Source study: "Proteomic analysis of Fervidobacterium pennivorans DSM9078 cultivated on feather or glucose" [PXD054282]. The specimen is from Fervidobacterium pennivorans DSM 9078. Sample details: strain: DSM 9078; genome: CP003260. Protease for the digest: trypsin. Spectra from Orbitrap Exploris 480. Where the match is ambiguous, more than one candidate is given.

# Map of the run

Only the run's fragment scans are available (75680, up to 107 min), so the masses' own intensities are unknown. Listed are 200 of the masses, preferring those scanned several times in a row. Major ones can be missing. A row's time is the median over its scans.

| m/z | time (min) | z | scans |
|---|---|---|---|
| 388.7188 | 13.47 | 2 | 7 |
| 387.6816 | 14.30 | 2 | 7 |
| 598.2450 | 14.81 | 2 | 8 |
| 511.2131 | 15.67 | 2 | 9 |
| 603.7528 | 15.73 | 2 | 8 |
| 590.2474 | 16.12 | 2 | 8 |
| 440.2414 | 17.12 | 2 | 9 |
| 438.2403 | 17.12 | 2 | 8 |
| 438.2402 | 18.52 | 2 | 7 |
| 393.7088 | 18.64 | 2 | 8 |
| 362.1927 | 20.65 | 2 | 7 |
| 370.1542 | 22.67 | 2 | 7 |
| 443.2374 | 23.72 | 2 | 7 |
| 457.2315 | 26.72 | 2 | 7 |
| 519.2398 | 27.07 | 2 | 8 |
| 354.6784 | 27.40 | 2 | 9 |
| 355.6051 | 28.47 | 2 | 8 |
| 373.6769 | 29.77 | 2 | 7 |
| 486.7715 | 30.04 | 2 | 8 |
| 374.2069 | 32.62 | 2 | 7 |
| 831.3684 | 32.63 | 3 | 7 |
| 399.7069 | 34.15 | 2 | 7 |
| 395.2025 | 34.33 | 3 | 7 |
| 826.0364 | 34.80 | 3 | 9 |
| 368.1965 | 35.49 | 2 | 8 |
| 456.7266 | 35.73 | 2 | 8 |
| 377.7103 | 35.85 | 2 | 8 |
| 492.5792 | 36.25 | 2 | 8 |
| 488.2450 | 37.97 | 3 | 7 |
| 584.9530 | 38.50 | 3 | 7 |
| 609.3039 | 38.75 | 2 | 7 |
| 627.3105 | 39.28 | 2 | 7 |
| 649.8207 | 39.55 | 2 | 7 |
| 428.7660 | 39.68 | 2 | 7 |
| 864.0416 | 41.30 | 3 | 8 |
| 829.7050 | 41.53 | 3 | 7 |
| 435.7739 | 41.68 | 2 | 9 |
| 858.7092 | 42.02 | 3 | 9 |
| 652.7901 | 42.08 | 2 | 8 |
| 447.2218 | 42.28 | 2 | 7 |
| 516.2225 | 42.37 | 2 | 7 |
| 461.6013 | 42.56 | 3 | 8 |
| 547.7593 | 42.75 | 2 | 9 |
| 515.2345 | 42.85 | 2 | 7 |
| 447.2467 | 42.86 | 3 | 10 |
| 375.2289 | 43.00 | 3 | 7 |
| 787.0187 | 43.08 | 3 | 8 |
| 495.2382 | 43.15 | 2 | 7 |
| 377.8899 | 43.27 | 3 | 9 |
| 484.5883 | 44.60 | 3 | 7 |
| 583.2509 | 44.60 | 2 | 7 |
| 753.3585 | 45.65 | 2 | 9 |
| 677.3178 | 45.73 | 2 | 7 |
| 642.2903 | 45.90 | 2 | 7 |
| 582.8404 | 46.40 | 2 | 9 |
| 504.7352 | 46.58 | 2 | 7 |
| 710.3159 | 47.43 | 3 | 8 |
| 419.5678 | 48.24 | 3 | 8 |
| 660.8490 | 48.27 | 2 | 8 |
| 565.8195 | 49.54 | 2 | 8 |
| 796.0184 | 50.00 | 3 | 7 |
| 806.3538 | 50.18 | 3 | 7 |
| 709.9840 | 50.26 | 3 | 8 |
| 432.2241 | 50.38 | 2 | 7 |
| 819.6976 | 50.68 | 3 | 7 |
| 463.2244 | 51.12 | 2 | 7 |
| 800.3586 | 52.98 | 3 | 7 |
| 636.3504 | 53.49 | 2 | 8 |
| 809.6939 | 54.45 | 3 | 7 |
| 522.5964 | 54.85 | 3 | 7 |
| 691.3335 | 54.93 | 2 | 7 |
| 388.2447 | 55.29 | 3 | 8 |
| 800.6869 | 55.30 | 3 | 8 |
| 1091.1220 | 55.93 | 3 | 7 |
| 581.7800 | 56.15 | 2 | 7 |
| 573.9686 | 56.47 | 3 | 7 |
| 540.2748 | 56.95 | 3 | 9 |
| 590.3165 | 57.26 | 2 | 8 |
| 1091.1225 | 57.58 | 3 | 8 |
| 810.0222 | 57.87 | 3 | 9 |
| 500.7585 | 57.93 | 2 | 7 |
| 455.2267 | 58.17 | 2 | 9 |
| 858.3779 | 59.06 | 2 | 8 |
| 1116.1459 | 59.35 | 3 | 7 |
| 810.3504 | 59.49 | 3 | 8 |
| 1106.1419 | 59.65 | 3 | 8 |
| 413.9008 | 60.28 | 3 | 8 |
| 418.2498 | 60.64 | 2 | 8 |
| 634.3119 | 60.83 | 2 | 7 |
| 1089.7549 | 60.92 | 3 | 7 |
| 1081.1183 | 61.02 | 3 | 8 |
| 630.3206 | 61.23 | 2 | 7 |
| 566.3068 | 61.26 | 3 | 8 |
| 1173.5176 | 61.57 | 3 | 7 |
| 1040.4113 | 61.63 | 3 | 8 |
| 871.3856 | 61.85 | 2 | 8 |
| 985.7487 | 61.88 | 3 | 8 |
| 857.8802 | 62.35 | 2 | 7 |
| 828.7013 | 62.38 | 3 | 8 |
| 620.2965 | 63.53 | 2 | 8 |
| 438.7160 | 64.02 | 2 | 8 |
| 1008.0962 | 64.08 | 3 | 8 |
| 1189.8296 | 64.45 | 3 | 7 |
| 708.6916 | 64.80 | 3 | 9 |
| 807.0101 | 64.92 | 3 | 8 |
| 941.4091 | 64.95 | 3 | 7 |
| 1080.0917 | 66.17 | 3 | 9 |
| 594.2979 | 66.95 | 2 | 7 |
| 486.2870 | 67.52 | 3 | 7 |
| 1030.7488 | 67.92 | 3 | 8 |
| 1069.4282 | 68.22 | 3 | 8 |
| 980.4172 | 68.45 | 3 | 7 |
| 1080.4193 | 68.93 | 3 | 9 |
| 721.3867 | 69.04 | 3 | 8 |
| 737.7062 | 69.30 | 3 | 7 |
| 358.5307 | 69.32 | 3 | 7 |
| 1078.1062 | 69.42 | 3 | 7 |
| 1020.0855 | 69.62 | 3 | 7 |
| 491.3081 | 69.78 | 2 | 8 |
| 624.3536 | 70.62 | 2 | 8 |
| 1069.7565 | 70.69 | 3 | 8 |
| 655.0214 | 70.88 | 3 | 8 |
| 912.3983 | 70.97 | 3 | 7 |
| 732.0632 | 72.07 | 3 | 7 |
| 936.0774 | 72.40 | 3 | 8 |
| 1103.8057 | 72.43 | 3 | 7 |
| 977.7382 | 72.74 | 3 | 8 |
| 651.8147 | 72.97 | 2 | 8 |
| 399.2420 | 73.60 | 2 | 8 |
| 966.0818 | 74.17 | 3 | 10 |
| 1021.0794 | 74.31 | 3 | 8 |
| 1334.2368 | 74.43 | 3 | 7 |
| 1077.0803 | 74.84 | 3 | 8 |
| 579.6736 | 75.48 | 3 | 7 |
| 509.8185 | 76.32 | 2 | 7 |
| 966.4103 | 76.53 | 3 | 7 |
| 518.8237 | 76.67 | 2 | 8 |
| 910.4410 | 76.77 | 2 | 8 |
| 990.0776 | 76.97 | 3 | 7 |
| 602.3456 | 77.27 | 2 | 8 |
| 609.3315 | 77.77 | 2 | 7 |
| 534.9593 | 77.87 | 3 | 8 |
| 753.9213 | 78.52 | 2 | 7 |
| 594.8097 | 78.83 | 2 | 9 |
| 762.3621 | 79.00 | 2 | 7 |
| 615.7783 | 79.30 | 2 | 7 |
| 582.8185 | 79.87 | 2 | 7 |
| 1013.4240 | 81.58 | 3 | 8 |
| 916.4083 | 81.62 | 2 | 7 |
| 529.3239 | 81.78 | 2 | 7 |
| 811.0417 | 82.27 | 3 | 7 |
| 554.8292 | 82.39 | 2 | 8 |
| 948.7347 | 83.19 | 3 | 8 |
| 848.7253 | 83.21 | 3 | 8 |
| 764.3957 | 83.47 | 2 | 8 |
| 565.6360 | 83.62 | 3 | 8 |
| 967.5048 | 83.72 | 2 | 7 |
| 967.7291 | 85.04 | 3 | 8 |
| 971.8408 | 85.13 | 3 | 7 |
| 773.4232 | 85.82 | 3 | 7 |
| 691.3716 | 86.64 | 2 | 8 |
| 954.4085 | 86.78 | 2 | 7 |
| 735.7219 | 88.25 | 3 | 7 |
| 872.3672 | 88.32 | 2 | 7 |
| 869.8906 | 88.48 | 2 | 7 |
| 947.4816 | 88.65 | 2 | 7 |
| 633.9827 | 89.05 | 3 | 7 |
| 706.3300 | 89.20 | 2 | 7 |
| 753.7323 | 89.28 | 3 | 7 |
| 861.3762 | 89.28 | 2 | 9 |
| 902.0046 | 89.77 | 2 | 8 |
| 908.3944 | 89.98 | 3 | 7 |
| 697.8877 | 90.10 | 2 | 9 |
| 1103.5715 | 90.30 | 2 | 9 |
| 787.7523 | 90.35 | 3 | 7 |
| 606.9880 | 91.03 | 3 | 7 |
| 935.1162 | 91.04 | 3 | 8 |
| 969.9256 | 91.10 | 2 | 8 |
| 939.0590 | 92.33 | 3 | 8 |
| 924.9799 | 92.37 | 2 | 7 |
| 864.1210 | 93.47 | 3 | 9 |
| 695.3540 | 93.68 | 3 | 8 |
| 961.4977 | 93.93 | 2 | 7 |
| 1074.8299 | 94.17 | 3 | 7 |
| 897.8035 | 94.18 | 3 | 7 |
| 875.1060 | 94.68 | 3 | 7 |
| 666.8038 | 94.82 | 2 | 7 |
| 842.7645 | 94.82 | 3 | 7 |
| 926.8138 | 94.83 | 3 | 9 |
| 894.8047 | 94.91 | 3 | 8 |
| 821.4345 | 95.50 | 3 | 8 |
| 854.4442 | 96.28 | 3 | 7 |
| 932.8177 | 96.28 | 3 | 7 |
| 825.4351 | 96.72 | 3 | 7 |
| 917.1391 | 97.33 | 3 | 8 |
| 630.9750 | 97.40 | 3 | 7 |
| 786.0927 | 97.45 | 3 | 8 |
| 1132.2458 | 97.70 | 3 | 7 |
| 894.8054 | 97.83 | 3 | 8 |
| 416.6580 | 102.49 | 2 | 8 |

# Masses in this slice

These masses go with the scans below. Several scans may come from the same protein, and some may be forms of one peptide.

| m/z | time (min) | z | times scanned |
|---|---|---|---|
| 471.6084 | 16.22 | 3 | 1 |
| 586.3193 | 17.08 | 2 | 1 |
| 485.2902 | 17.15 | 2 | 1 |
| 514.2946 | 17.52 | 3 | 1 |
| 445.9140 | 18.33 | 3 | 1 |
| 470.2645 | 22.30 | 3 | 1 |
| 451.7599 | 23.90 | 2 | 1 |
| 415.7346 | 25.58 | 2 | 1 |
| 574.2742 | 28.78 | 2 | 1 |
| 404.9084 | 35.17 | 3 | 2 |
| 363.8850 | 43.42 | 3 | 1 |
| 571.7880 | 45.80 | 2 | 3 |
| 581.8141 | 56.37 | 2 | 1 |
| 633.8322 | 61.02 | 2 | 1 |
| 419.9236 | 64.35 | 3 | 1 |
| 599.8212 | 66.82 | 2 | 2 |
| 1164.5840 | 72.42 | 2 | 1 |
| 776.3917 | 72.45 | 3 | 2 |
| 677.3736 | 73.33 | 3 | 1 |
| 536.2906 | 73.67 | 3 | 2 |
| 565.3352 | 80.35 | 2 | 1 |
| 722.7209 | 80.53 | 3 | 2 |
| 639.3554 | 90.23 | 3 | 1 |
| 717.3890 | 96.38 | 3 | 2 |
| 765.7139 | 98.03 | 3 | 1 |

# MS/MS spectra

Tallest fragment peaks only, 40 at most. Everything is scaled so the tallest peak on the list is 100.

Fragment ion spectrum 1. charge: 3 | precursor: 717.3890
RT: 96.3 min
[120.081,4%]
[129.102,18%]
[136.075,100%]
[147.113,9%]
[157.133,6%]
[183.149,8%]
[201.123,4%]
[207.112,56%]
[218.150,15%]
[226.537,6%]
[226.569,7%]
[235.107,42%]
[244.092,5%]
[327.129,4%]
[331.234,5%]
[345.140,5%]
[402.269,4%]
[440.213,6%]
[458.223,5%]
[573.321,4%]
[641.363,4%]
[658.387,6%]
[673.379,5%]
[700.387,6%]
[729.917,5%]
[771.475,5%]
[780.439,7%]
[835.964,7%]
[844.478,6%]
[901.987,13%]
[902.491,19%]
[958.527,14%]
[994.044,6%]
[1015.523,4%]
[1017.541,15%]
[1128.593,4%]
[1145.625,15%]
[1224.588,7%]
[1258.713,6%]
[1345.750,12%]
Candidate peptides:
1) YALDQTISIKDMIQQAIAK: 0.99
Protein: Elongation factor Ts (tsf, H9UB54)
Peak identities: 136.075: Imm-Y, 207.112: a2, 235.107: b2, 902.491: y16++ isotope, 129.102: y1-H2O, 218.150: y2, 1017.541: y9, 1145.625: y10, 958.527: y17++, 901.987: y16++, 1345.750: y12, 147.113: y1, 835.964: y15-NH3++, 780.439: y14++, 994.044: y18++, 844.478: y15++, 1258.713: y11, 658.387: y6, 244.092: int. DQ, 673.379: y12++, 331.234: y3, 729.917: y13++, 458.223: int. LDQT, 345.140: int. DQT, 771.475: y7, 402.269: y4, 1128.593: y10-NH3, 201.123: y2-NH3, 327.129: int. DQT-H2O, 641.363: y6-NH3, 573.321: y10++

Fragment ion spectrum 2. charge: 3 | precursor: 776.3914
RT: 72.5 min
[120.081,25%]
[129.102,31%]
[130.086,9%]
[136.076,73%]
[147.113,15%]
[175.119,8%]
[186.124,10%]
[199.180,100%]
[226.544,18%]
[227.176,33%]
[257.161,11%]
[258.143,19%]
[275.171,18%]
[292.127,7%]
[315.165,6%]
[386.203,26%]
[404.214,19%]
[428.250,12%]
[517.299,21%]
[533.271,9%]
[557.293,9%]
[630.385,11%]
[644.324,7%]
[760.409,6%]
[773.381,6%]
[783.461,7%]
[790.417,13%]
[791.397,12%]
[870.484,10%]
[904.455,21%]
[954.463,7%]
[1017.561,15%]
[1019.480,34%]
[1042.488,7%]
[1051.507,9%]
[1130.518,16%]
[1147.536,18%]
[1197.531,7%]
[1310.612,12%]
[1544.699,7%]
Candidate peptides:
1) IIEGKLESFYQDNC[Carbamidomethyl]LLEQK: 0.99
Protein: Elongation factor Ts (tsf, H9UB54)
Peak identities: 199.180: a2, 136.076: Imm-Y, 1019.480: y8, 227.176: b2, 129.102: y1-H2O, 386.203: y3-H2O, 120.081: Imm-F, 904.455: y7, 517.299: y4, 258.143: y2-NH3, 404.214: y3, 275.171: y2, 1147.536: y9, 1130.518: y9-NH3, 1017.561: b9, 147.113: y1, 790.417: y6, 1310.612: y10, 428.250: int. IEGK, 257.161: y2-H2O, 630.385: y5, 870.484: b8, 186.124: int. GK, 130.086: y1-NH3, 292.127: int. YQ, 1544.699: y12, 783.461: b7, 1042.488: y17-NH3++, 315.165: int. EGK, 773.381: y6-NH3

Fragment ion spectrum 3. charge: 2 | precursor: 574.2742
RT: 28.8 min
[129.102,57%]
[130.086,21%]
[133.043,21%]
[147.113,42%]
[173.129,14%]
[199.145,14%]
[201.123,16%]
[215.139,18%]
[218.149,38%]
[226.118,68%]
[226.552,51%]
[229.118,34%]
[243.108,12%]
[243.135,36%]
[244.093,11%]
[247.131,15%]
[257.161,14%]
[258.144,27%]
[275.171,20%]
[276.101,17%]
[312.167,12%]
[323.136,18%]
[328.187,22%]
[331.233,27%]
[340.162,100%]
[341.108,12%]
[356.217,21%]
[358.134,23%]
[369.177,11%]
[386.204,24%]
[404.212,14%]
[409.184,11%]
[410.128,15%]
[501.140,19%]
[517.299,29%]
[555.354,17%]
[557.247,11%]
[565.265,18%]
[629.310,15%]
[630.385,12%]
Against scan 2, the neutral mass is about 1179.62 Da lighter. Recurring here: that scan's y1, y2, y3, y4 and y5.
Candidate peptides:
1) QDNC[Carbamidomethyl]LLEQK: 0.99
Protein: Elongation factor Ts (tsf, H9UB54)
Peak identities: 129.102: y1-H2O, 147.113: y1, 517.299: y4, 258.144: y2-NH3, 386.204: y3-H2O, 358.134: b3, 356.217: int. LLE, 130.086: y1-NH3, 133.043: Imm-C(cam), 275.171: y2, 501.140: b4-NH3, 565.265: precursor-H2O++, 404.212: y3, 257.161: y2-H2O, 341.108: b3-NH3, 630.385: y5, 244.093: b2

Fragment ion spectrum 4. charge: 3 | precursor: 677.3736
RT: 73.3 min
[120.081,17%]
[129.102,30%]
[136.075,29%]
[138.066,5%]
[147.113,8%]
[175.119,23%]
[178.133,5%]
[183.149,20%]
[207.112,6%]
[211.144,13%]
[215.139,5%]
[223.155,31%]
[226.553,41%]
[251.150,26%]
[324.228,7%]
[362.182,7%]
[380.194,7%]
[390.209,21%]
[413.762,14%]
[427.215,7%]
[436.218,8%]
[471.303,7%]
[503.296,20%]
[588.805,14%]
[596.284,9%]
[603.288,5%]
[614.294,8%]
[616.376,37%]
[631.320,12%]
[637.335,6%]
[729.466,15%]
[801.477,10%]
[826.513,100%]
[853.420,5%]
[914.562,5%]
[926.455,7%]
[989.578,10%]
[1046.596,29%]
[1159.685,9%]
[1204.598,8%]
Candidate peptides:
1) HIESFKELGYPILIGASR: 0.99
Protein: Dihydropteroate synthase (Ferpe_0336, H9UAD4)
Peak identities: 826.513: y8, 616.376: y6, 223.155: a2, 1046.596: y10, 136.075: Imm-Y, 251.150: b2, 175.119: y1, 390.209: y4, 503.296: y5, 183.149: int. PI-CO, 120.081: Imm-F, 729.466: y7, 413.762: y8++, 211.144: int. PI, 989.578: y9, 1159.685: y11, 596.284: b5-H2O, 1204.598: b10, 436.218: b7++, 614.294: b5, 324.228: int. PIL, 362.182: b3-H2O, 380.194: b3, 427.215: b7-H2O++, 853.420: b7-H2O

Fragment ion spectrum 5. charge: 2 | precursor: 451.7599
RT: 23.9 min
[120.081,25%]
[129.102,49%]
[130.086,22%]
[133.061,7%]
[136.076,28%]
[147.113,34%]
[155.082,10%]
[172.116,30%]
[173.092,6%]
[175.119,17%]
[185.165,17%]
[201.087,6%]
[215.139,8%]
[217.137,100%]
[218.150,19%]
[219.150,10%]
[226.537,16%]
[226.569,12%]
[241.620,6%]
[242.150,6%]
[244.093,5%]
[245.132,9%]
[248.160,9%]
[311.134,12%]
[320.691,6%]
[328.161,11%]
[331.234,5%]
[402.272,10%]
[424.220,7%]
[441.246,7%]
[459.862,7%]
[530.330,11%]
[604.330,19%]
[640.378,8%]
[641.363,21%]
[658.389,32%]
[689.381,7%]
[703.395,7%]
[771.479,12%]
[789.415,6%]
Relative to scan 1, the neutral mass is about 1247.64 Da lighter. The peaks in common include scan 1's y1, y2, y3, y4, y6 and y7.
Candidate peptides:
1) MIQQAIAK: 0.99
Protein: Elongation factor Ts (tsf, H9UB54)
Peak identities: 217.137: a2, 129.102: y1-H2O, 147.113: y1, 658.389: y6, 130.086: y1-NH3, 641.363: y6-NH3, 218.150: y2, 771.479: y7, 328.161: int. QQA, 530.330: y5, 402.272: y4, 245.132: b2, 441.246: int. IQQA, 242.150: int. IQ, 331.234: y3

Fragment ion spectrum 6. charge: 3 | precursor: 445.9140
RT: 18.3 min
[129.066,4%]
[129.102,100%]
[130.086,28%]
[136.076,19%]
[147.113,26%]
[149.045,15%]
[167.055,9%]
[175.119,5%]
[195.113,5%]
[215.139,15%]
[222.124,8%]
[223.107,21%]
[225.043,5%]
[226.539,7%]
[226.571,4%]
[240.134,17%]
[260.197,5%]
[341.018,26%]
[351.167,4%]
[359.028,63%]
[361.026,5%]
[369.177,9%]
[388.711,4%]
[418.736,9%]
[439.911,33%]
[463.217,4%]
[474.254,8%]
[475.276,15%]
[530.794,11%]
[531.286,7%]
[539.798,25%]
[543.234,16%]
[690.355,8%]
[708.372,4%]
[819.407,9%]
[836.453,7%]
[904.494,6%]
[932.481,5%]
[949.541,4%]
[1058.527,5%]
Candidate peptides:
1) EKEIYREQLK: 0.99
Protein: Elongation factor Ts (tsf, H9UB54)
Peak identities: 129.102: y1-H2O, 439.911: precursor-H2O+++, 130.086: y1-NH3, 147.113: y1, 539.798: y8++, 136.076: Imm-Y, 240.134: b2-H2O, 475.276: y7++, 530.794: y8-H2O++, 369.177: b3-H2O, 418.736: y6++, 836.453: y6, 531.286: y8-NH3++, 260.197: y2, 1058.527: b8-H2O, 949.541: y7

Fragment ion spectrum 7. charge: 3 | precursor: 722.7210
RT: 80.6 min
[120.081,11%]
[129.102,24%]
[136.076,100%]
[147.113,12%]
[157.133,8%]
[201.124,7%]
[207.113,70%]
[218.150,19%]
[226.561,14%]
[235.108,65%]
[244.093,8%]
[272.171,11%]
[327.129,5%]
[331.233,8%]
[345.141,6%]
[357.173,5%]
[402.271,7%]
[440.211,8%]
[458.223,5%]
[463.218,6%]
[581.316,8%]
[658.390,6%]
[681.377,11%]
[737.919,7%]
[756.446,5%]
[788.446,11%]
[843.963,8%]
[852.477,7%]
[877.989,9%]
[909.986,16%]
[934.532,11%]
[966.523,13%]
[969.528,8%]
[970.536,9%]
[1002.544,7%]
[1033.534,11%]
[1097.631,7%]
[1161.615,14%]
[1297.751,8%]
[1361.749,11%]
Compared with scan 1, the neutral mass is about 16.00 Da heavier. Shared peaks include that scan's b2, y1, y2, y3, y4 and y6. Shifted by that mass, divided by the ion's charge: that scan's y9 to 1033.534, y10 to 1161.615, y10++ to 581.316, y12 to 1361.749, y12++ to 681.377.
Candidate peptides:
1) YALDQTISIKDM[Oxidation]IQQAIAK: 0.99
Protein: Elongation factor Ts (tsf, H9UB54)
Peak identities: 136.076: Imm-Y, 207.113: a2, 235.108: b2, 129.102: y1-H2O, 218.150: y2, 909.986: y16++, 1161.615: y10, 966.523: y17++, 147.113: y1, 788.446: y14++, 1033.534: y9, 934.532: y17-CH4SO++, 1361.749: y12, 681.377: y12++, 877.989: y16-CH4SO++, 581.316: y10++, 244.093: int. DQ, 1297.751: y12-CH4SO, 843.963: y15-NH3++, 331.233: y3, 852.477: y15++, 737.919: y13++, 402.271: y4, 201.124: y2-NH3, 1097.631: y10-CH4SO, 658.390: y6, 345.141: int. DQT, 463.218: b4, 458.223: int. LDQT, 327.129: int. DQT-H2O, 756.446: y14-CH4SO++

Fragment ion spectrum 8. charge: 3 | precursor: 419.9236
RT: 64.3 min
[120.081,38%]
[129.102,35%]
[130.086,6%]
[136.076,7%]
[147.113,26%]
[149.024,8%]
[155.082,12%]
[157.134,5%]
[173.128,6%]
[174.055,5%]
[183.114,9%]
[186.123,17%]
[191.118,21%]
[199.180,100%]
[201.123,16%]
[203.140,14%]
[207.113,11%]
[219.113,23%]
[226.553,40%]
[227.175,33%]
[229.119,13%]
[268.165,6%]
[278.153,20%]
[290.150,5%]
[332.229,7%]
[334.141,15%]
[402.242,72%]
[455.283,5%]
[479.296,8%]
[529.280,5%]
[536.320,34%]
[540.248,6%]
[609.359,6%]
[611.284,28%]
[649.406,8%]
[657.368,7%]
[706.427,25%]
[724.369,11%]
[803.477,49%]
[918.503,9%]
Candidate peptides:
1) LILDPGIGFGKK: 0.75
2) LIIDPGIGFGKK: 0.25
I/L variants: identical fragment masses.
Protein: Dihydropteroate synthase (Ferpe_0336, H9UAD4)
Peak identities for the leading candidate: 199.180: a2, 402.242: y8++, 803.477: y8, 120.081: Imm-F, 129.102: y1-H2O, 536.320: y5, 227.175: b2, 147.113: y1, 706.427: y7, 186.123: int. GK, 201.123: int. LD-CO, 229.119: int. LD, 155.082: int. PG, 918.503: y9, 479.296: y4, 649.406: y6, 332.229: y3, 130.086: y1-NH3, 609.359: b6, 268.165: int. PGI, 455.283: b4, 529.280: int. PGIGFG

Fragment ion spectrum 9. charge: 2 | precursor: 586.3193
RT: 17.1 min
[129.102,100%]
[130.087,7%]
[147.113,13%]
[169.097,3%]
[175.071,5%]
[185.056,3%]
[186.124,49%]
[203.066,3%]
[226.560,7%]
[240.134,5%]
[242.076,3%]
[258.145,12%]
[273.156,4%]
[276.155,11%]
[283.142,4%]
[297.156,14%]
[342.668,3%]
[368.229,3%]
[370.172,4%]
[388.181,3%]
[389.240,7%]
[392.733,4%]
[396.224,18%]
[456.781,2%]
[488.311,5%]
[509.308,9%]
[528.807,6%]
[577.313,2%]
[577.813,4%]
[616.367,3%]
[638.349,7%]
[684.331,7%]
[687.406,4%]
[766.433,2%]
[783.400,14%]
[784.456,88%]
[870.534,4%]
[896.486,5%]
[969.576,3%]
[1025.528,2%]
Candidate peptides:
1) DSGKPAQVIEK: 0.99
Protein: Elongation factor Ts (tsf, H9UB54)
Peak identities: 129.102: y1-H2O, 784.456: y7, 186.124: int. GK, 396.224: int. PAQV, 783.400: b8, 297.156: int. PAQ, 147.113: y1, 258.145: y2-H2O, 276.155: y2, 509.308: int. PAQVI, 389.240: y3, 684.331: b7, 130.087: y1-NH3, 638.349: int. PAQVIE, 528.807: y10++, 488.311: y4, 896.486: b9, 175.071: a2, 370.172: b4-H2O, 687.406: y6, 273.156: int. SGK, 577.813: precursor-NH3++, 392.733: y7++, 185.056: b2-H2O, 242.076: b3-H2O, 969.576: y9, 388.181: b4, 616.367: y5, 203.066: b2, 169.097: int. PA, 342.668: b7++, 577.313: precursor-H2O++, 456.781: y8++, 1025.528: b10

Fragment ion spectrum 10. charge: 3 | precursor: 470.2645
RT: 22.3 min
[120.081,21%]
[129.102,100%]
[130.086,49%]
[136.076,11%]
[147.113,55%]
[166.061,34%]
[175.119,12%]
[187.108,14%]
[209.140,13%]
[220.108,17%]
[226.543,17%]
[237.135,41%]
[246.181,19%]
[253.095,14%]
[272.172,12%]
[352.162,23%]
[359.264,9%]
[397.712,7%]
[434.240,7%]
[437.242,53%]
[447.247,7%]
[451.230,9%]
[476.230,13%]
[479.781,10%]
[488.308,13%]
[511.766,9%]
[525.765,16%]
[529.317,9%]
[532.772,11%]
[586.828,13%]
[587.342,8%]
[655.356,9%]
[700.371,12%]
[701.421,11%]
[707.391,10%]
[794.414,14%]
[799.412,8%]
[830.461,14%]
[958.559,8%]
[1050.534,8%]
Candidate peptides:
1) VHDVKENVEIVK: 0.99
Protein: Dihydropteroate synthase (Ferpe_0336, H9UAD4)
Peak identities: 129.102: y1-H2O, 147.113: y1, 437.242: y11+++, 130.086: y1-NH3, 237.135: b2, 352.162: b3, 246.181: y2, 525.765: b9++, 253.095: int. HD, 830.461: y7, 586.828: y10++, 209.140: a2, 488.308: y4, 701.421: y6, 479.781: y8++, 451.230: b4, 359.264: y3, 655.356: y11++, 529.317: y9++, 958.559: y8

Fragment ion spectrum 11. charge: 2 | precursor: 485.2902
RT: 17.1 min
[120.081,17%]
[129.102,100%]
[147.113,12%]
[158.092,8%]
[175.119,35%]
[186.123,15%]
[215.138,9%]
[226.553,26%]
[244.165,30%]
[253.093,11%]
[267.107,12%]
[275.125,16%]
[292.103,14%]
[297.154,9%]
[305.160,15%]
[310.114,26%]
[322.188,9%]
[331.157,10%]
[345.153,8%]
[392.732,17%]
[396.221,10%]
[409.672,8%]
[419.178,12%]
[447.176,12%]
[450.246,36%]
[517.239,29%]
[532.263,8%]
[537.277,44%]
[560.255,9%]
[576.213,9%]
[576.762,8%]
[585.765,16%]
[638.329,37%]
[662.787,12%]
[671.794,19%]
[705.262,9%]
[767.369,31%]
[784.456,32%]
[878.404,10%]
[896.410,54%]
Candidate peptides: no peptide assigned

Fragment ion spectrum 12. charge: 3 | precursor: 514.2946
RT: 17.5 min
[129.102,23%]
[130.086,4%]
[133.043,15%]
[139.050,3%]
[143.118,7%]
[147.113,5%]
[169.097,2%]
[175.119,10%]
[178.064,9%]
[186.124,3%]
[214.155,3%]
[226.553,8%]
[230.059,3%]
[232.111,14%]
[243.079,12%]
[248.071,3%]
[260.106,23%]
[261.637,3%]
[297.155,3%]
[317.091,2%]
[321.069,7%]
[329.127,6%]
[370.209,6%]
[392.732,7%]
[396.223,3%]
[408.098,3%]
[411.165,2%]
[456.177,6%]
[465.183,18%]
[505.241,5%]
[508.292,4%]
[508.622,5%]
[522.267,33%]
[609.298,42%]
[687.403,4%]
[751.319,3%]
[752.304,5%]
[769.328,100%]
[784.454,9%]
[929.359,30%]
Relative to scan 9, the neutral mass is about 369.24 Da heavier. The peaks in common include that scan's y1, y6, y7 and y7++.
Candidate peptides:
1) QLKDSGKPAQVIEK: 0.60
Protein: Elongation factor Ts (tsf, H9UB54), if the peptide is right
Peak identities: 129.102: y1-H2O, 784.454: y7, 392.732: y7++, 370.209: b7-H2O++, 508.622: precursor-NH3+++, 147.113: y1, 687.403: y6, 130.086: y1-NH3, 508.292: precursor-H2O+++, 214.155: a2

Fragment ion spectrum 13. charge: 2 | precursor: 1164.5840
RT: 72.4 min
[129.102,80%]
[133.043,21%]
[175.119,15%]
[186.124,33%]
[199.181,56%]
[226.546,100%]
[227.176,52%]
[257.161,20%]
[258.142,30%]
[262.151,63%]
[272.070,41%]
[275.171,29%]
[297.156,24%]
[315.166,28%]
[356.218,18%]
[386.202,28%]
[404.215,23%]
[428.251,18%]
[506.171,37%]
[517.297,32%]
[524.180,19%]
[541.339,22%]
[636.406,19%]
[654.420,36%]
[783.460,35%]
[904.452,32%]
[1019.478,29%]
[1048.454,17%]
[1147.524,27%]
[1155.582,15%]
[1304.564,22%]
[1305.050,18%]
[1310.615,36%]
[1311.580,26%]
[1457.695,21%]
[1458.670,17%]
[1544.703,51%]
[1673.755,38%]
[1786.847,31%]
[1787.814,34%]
Candidate peptides:
1) IIEGKLESFYQDNC[Carbamidomethyl]LLEQK isolated at M+1: 0.99
Protein: Elongation factor Ts (tsf, H9UB54)
Peak identities: 129.102: y1-H2O, 199.181: a2, 227.176: b2, 1544.703: y12, 1673.755: y13, 1310.615: y10, 654.420: b6, 783.460: b7, 186.124: int. GK, 517.297: y4, 904.452: y7, 1786.847: y14, 258.142: y2-NH3, 275.171: y2, 1019.478: y8, 315.166: int. EGK, 386.202: y3-H2O, 1147.524: y9, 297.156: int. EGK-H2O, 404.215: y3, 541.339: b5, 133.043: Imm-C(cam), 1457.695: y11, 257.161: y2-H2O, 636.406: b6-H2O, 428.251: int. IEGK, 356.218: b3, 1155.582: precursor-NH3++

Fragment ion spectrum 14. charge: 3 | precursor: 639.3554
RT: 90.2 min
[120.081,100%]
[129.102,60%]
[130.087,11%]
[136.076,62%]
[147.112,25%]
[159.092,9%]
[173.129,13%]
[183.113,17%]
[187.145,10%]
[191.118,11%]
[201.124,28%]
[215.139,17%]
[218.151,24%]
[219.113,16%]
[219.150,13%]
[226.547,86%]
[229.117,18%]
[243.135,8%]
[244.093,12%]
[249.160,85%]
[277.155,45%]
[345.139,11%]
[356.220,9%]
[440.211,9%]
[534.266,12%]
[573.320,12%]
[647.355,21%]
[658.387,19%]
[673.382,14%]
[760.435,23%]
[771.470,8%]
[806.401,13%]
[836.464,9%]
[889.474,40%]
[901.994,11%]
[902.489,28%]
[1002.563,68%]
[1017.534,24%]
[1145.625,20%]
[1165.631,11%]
Compared with scan 1, this peptide measures about 234.10 Da lighter. The peaks in common include scan 1's y2, y6, y7, y9, y10, y10++, y12++ and y16++.
Candidate peptides:
1) LDQTISIKDMIQQAIAK: 0.99
Protein: Elongation factor Ts (tsf, H9UB54)
Peak identities: 129.102: y1-H2O, 201.124: a2, 147.112: y1, 1017.534: y9, 218.151: y2, 1145.625: y10, 658.387: y6, 229.117: b2, 673.382: y12++, 573.320: y10++, 901.994: y16++, 345.139: int. DQT, 130.087: y1-NH3, 440.211: b4-H2O, 771.470: y7

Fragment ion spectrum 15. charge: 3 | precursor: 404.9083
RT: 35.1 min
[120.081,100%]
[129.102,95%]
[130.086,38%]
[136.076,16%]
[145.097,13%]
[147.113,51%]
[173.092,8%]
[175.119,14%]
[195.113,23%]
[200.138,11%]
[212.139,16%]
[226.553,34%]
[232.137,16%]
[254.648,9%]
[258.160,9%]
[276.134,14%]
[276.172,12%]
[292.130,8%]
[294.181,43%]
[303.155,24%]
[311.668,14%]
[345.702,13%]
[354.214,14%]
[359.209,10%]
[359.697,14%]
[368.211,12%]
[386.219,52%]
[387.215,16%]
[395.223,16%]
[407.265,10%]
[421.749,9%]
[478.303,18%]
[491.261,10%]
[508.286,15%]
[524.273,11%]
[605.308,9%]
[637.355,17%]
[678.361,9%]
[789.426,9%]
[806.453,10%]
Candidate peptides:
1) KLEHNLAIFK: 0.99
Protein: Dihydropteroate synthase (Ferpe_0336, H9UAD4)
Peak identities: 120.081: Imm-F, 129.102: y1-H2O, 147.113: y1, 294.181: y2, 130.086: y1-NH3, 303.155: b5-NH3++, 478.303: y4, 508.286: b4, 359.697: b6-NH3++, 311.668: b5++, 276.172: y2-H2O, 368.211: b6++, 407.265: y3, 491.261: b4-NH3, 806.453: b7, 359.209: b6-H2O++, 421.749: y7++, 254.648: b4++, 789.426: b7-NH3, 605.308: b5-NH3

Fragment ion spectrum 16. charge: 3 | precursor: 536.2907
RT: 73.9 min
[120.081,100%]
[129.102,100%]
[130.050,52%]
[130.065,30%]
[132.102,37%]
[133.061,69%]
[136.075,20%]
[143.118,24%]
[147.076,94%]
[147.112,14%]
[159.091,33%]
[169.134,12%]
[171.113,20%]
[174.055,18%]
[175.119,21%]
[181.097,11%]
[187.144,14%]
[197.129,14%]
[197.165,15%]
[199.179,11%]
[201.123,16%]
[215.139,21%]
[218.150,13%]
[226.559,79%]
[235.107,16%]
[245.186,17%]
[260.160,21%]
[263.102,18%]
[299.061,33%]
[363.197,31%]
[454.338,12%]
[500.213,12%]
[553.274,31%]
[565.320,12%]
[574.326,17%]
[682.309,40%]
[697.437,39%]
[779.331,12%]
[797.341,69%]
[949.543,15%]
Candidate peptides: none found

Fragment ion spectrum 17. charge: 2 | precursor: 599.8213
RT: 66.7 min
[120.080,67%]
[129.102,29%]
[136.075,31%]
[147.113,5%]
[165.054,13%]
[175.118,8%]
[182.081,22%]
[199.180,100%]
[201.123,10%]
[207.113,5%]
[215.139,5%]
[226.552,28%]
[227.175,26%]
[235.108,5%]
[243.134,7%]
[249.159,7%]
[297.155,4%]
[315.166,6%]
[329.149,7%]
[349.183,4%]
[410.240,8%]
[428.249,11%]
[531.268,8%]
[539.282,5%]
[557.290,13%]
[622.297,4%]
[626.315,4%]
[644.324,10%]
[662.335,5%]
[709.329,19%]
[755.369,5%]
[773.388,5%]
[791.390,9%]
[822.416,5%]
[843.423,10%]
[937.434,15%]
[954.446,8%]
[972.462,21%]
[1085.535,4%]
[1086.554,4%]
Candidate peptides:
1) IIEGKLESFY: 0.99
Protein: Elongation factor Ts (tsf, H9UB54)
Peak identities: 199.180: a2, 120.080: Imm-F, 136.075: Imm-Y, 227.175: b2, 182.081: y1, 972.462: y8, 428.249: int. IEGK, 843.423: y7, 954.446: y8-H2O, 243.134: int. IE, 329.149: y2, 315.166: int. EGK, 207.113: int. SF-CO, 215.139: int. IE-CO, 235.108: int. SF, 297.155: int. EGK-H2O

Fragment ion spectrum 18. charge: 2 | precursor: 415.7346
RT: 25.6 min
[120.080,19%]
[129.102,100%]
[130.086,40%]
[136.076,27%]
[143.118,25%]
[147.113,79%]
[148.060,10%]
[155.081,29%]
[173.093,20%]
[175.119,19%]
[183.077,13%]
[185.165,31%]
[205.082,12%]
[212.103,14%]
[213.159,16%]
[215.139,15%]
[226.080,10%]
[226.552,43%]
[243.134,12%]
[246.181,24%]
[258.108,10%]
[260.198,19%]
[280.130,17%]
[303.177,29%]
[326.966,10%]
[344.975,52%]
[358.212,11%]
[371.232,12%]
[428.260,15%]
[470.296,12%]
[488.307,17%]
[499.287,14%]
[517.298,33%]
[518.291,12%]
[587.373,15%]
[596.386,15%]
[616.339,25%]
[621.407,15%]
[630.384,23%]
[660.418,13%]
Against scan 10, this peptide measures about 578.32 Da lighter. Shared peaks include scan 10's y1, y2 and y4.
Candidate peptides:
1) ENVEIVK: 0.75
2) EALEQIK: 0.15
Another sequence also explains some of the peaks.
Protein: Dihydropteroate synthase (Ferpe_0336, H9UAD4), if the peptide is right
Peak identities for the leading candidate: 129.102: y1-H2O, 147.113: y1, 130.086: y1-NH3, 246.181: y2, 488.307: y4, 587.373: y5, 470.296: y4-H2O, 226.080: b2-H2O

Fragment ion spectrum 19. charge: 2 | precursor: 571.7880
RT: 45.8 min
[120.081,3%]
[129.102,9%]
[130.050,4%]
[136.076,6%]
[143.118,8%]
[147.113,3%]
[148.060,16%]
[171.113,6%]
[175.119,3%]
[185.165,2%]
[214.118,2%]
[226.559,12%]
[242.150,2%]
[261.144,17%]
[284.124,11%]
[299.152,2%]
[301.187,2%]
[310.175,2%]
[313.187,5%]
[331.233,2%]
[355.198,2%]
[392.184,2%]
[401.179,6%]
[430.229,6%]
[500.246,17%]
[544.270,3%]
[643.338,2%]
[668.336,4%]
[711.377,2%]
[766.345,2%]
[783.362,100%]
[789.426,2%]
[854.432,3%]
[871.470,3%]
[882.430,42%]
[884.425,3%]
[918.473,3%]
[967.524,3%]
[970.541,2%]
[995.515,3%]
Candidate peptides:
1) REDVPADVIE: 0.99
Protein: Elongation factor Ts (tsf, H9UB54)
Peak identities: 783.362: b7, 882.430: b8, 261.144: y2, 500.246: b4, 148.060: y1, 284.124: int. PAD, 401.179: b3, 130.050: y1-H2O, 668.336: b6, 995.515: b9, 967.524: a9, 854.432: a8, 299.152: b5++, 392.184: b7++

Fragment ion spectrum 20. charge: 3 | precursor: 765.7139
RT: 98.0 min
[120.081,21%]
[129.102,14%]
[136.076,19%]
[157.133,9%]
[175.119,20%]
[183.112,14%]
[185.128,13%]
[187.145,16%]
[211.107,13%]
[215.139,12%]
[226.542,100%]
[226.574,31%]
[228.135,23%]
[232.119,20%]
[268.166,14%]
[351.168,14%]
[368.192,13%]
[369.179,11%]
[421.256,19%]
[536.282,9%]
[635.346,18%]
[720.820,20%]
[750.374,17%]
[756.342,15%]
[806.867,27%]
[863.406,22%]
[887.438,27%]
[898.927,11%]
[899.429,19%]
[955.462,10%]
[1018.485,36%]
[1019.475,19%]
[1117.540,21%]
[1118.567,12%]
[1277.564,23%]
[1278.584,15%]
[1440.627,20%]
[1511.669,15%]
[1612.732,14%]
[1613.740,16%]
Candidate peptides:
1) LNGTLALTAYC[Carbamidomethyl]VMHDVDFVR: 0.99
Protein: Dihydropteroate synthase (Ferpe_0336, H9UAD4)
Peak identities: 1018.485: y8, 806.867: y13++, 887.438: y7, 1277.564: y10, 228.135: b2, 863.406: y14++, 1117.540: y9, 120.081: Imm-F, 1440.627: y11, 175.119: y1, 720.820: y11++, 899.429: y15++ isotope, 136.076: Imm-Y, 421.256: y3, 635.346: y5, 750.374: y6, 187.145: int. TL-CO, 1613.740: y13 isotope, 756.342: y12++, 1511.669: y12, 1612.732: y13, 185.128: int. LA, 368.192: b4-H2O, 211.107: b2-NH3, 215.139: int. TL, 369.179: b4-NH3, 898.927: y15++, 955.462: y16++, 536.282: y4, 157.133: int. LA-CO

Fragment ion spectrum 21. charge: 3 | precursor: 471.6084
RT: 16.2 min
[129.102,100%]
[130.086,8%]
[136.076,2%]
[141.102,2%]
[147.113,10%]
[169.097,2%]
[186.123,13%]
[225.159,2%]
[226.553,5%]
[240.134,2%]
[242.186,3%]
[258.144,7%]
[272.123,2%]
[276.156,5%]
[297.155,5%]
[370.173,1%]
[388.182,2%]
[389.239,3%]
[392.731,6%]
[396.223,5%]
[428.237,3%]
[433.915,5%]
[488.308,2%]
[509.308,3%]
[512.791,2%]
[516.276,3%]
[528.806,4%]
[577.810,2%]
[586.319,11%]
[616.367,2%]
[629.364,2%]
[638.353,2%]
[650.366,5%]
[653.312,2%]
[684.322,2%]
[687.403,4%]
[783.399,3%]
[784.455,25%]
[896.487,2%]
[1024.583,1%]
Compared with scan 9, the neutral mass is about 241.18 Da heavier. The peaks in common include scan 9's y2, y3, y4, y5, y6, y7, y7++ and y10++. Moved by the same mass: that scan's b4 to 629.364 (b6 here), b8 to 1024.583 (b10 here).
Candidate peptides:
1) LKDSGKPAQVIEK: 0.99
Protein: Elongation factor Ts (tsf, H9UB54)
Peak identities: 129.102: y1-H2O, 784.455: y7, 586.319: y11++, 147.113: y1, 130.086: y1-NH3, 258.144: y2-H2O, 392.731: y7++, 396.223: int. PAQV, 433.915: y12+++, 297.155: int. PAQ, 276.156: y2, 650.366: y12++, 687.403: y6, 528.806: y10++, 389.239: y3, 242.186: b2, 509.308: int. PAQVI, 616.367: y5, 488.308: y4, 638.353: int. PAQVIE, 225.159: b2-NH3, 577.810: y11-NH3++, 512.791: b10++, 388.182: int. KDSG, 629.364: b6, 1024.583: b10

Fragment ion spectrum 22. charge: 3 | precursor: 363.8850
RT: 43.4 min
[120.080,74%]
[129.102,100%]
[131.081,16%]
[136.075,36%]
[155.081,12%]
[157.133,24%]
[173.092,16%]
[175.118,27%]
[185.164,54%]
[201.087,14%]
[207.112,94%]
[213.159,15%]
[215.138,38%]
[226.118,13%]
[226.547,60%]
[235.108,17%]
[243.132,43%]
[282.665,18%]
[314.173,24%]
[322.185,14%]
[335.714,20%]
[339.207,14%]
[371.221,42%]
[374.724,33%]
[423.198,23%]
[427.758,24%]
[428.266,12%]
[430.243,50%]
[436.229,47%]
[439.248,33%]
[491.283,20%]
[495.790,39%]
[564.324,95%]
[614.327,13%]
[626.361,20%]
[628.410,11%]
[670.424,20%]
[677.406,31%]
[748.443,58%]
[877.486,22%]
Candidate peptides:
1) VLEAIKNFR: 0.99
Protein: Dihydropteroate synthase (Ferpe_0336, H9UAD4)
Peak identities: 564.324: y4, 120.080: Imm-F, 748.443: y6, 185.164: a2, 430.243: y7-H2O++, 436.229: y3, 243.132: int. LE, 495.790: y8++, 215.138: int. LE-CO, 439.248: y7++, 374.724: y6++, 677.406: y5, 175.118: y1, 314.173: int. LEA, 877.486: y7, 282.665: y4++, 173.092: int. EA-CO, 213.159: b2, 339.207: y5++, 201.087: int. EA, 322.185: y2

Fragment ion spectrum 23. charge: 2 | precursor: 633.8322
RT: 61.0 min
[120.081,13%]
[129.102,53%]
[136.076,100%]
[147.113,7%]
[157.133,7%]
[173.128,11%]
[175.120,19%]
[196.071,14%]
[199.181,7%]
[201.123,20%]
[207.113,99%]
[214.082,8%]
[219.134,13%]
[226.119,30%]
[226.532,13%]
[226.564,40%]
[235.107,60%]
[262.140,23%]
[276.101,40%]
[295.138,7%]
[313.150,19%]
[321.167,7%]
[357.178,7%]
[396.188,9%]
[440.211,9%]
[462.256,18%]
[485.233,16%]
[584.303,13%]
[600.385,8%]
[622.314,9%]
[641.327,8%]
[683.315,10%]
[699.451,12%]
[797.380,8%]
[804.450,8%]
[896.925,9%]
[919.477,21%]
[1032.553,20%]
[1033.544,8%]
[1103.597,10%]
Candidate peptides:
1) YALDQTISIKD: 0.99
Protein: Elongation factor Ts (tsf, H9UB54)
Peak identities: 136.076: Imm-Y, 207.113: a2, 235.107: b2, 262.140: y2, 919.477: y8, 201.123: int. IS, 1032.553: y9, 462.256: y4, 173.128: int. IS-CO, 1103.597: y10, 804.450: y7, 357.178: int. LDQ

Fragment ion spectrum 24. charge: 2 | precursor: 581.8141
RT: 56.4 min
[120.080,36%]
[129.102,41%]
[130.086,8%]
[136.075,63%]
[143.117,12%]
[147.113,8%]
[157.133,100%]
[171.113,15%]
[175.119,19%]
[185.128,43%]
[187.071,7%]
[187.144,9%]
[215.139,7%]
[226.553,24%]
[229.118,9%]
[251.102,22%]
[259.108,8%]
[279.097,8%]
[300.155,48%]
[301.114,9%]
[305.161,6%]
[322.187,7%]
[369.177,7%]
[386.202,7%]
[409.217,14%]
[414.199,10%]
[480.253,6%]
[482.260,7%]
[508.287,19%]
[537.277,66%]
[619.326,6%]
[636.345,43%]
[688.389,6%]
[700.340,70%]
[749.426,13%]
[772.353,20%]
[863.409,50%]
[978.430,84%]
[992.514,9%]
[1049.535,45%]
Candidate peptides:
1) IGENIQVSRF: 0.99
Protein: Elongation factor Ts (tsf, H9UB54)
Peak identities: 300.155: b3, 1049.535: y9, 636.345: y5, 120.080: Imm-F, 508.287: y4, 171.113: b2, 409.217: y3, 749.426: y6, 143.117: a2, 414.199: b4, 992.514: y8, 301.114: int. GEN, 386.202: a4, 322.187: y2, 305.161: y2-NH3

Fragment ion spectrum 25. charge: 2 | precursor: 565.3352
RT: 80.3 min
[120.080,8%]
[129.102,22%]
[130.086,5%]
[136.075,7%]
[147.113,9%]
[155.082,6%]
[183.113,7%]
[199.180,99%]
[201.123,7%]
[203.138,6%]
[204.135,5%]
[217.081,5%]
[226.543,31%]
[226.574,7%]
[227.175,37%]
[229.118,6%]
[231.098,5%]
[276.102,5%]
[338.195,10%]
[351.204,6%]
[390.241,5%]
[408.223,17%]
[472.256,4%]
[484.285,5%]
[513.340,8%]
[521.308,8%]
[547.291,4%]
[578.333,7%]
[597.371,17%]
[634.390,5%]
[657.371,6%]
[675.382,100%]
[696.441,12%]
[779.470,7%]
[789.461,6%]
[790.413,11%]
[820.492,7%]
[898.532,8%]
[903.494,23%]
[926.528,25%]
Candidate peptides:
1) LILDPGIGFGK: 0.75
2) LIIDPGIGFGK: 0.25
I/L variants: identical fragment masses.
Protein: Dihydropteroate synthase (Ferpe_0336, H9UAD4)
Peak identities for the leading candidate: 675.382: y7, 199.180: a2, 227.175: b2, 926.528: b9, 903.494: y9, 129.102: y1-H2O, 408.223: y4, 790.413: y8, 338.195: y7++, 147.113: y1, 120.080: Imm-F, 521.308: y5, 779.470: b8, 201.123: int. LD-CO, 578.333: y6, 229.118: int. LD, 155.082: int. PG, 351.204: y3, 130.086: y1-NH3, 204.135: y2, 472.256: int. PGIGF

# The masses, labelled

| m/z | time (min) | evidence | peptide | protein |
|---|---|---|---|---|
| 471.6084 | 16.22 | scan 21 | LKDSGKPAQVIEK | tsf |
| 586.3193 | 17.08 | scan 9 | DSGKPAQVIEK | tsf |
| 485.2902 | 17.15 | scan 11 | unassigned | - |
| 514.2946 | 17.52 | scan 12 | QLKDSGKPAQVIEK (uncertain) | tsf, if the peptide is right |
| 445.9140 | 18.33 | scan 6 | EKEIYREQLK | tsf |
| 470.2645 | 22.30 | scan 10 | VHDVKENVEIVK | Dihydropteroate synthase (H9UAD4) |
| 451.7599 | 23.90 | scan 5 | MIQQAIAK | tsf |
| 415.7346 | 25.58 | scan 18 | ENVEIVK (uncertain) | Dihydropteroate synthase (H9UAD4), if the peptide is right |
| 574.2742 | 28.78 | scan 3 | QDNC[Carbamidomethyl]LLEQK | tsf |
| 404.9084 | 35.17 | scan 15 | KLEHNLAIFK | Dihydropteroate synthase (H9UAD4) |
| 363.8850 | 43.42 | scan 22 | VLEAIKNFR | Dihydropteroate synthase (H9UAD4) |
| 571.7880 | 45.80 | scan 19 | REDVPADVIE | tsf |
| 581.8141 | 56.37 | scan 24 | IGENIQVSRF | tsf |
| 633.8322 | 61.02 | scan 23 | YALDQTISIKD | tsf |
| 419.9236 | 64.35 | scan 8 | LILDPGIGFGKK (I or L uncertain) | Dihydropteroate synthase (H9UAD4) |
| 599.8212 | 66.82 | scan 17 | IIEGKLESFY | tsf |
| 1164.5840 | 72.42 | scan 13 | IIEGKLESFYQDNC[Carbamidomethyl]LLEQK isolated at M+1 | tsf |
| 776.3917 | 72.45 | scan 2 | IIEGKLESFYQDNC[Carbamidomethyl]LLEQK | tsf |
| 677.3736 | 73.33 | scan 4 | HIESFKELGYPILIGASR | Dihydropteroate synthase (H9UAD4) |
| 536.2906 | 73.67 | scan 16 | unassigned | - |
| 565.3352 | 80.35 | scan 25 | LILDPGIGFGK (I or L uncertain) | Dihydropteroate synthase (H9UAD4) |
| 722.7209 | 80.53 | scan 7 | YALDQTISIKDM[Oxidation]IQQAIAK | tsf |
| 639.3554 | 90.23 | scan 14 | LDQTISIKDMIQQAIAK | tsf |
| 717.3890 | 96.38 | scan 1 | YALDQTISIKDMIQQAIAK | tsf |
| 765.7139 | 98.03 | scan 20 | LNGTLALTAYC[Carbamidomethyl]VMHDVDFVR | Dihydropteroate synthase (H9UAD4) |

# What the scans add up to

- Scans 1, 2, 3, 5, 6, 7, 9, 13, 14, 17, 19, 21, 23 and 24: 12 peptides of Elongation factor Ts (tsf, H9UB54). These scans cover residues 111-120 and 122-190 of its 197 residues. Scan 12 may belong here too.
- Scans 4, 8, 10, 15, 20, 22 and 25: 7 peptides of Dihydropteroate synthase (Ferpe_0336, H9UAD4). These scans cover residues 184-222 and 238-278 of its 280 residues. Scan 18 may belong here too.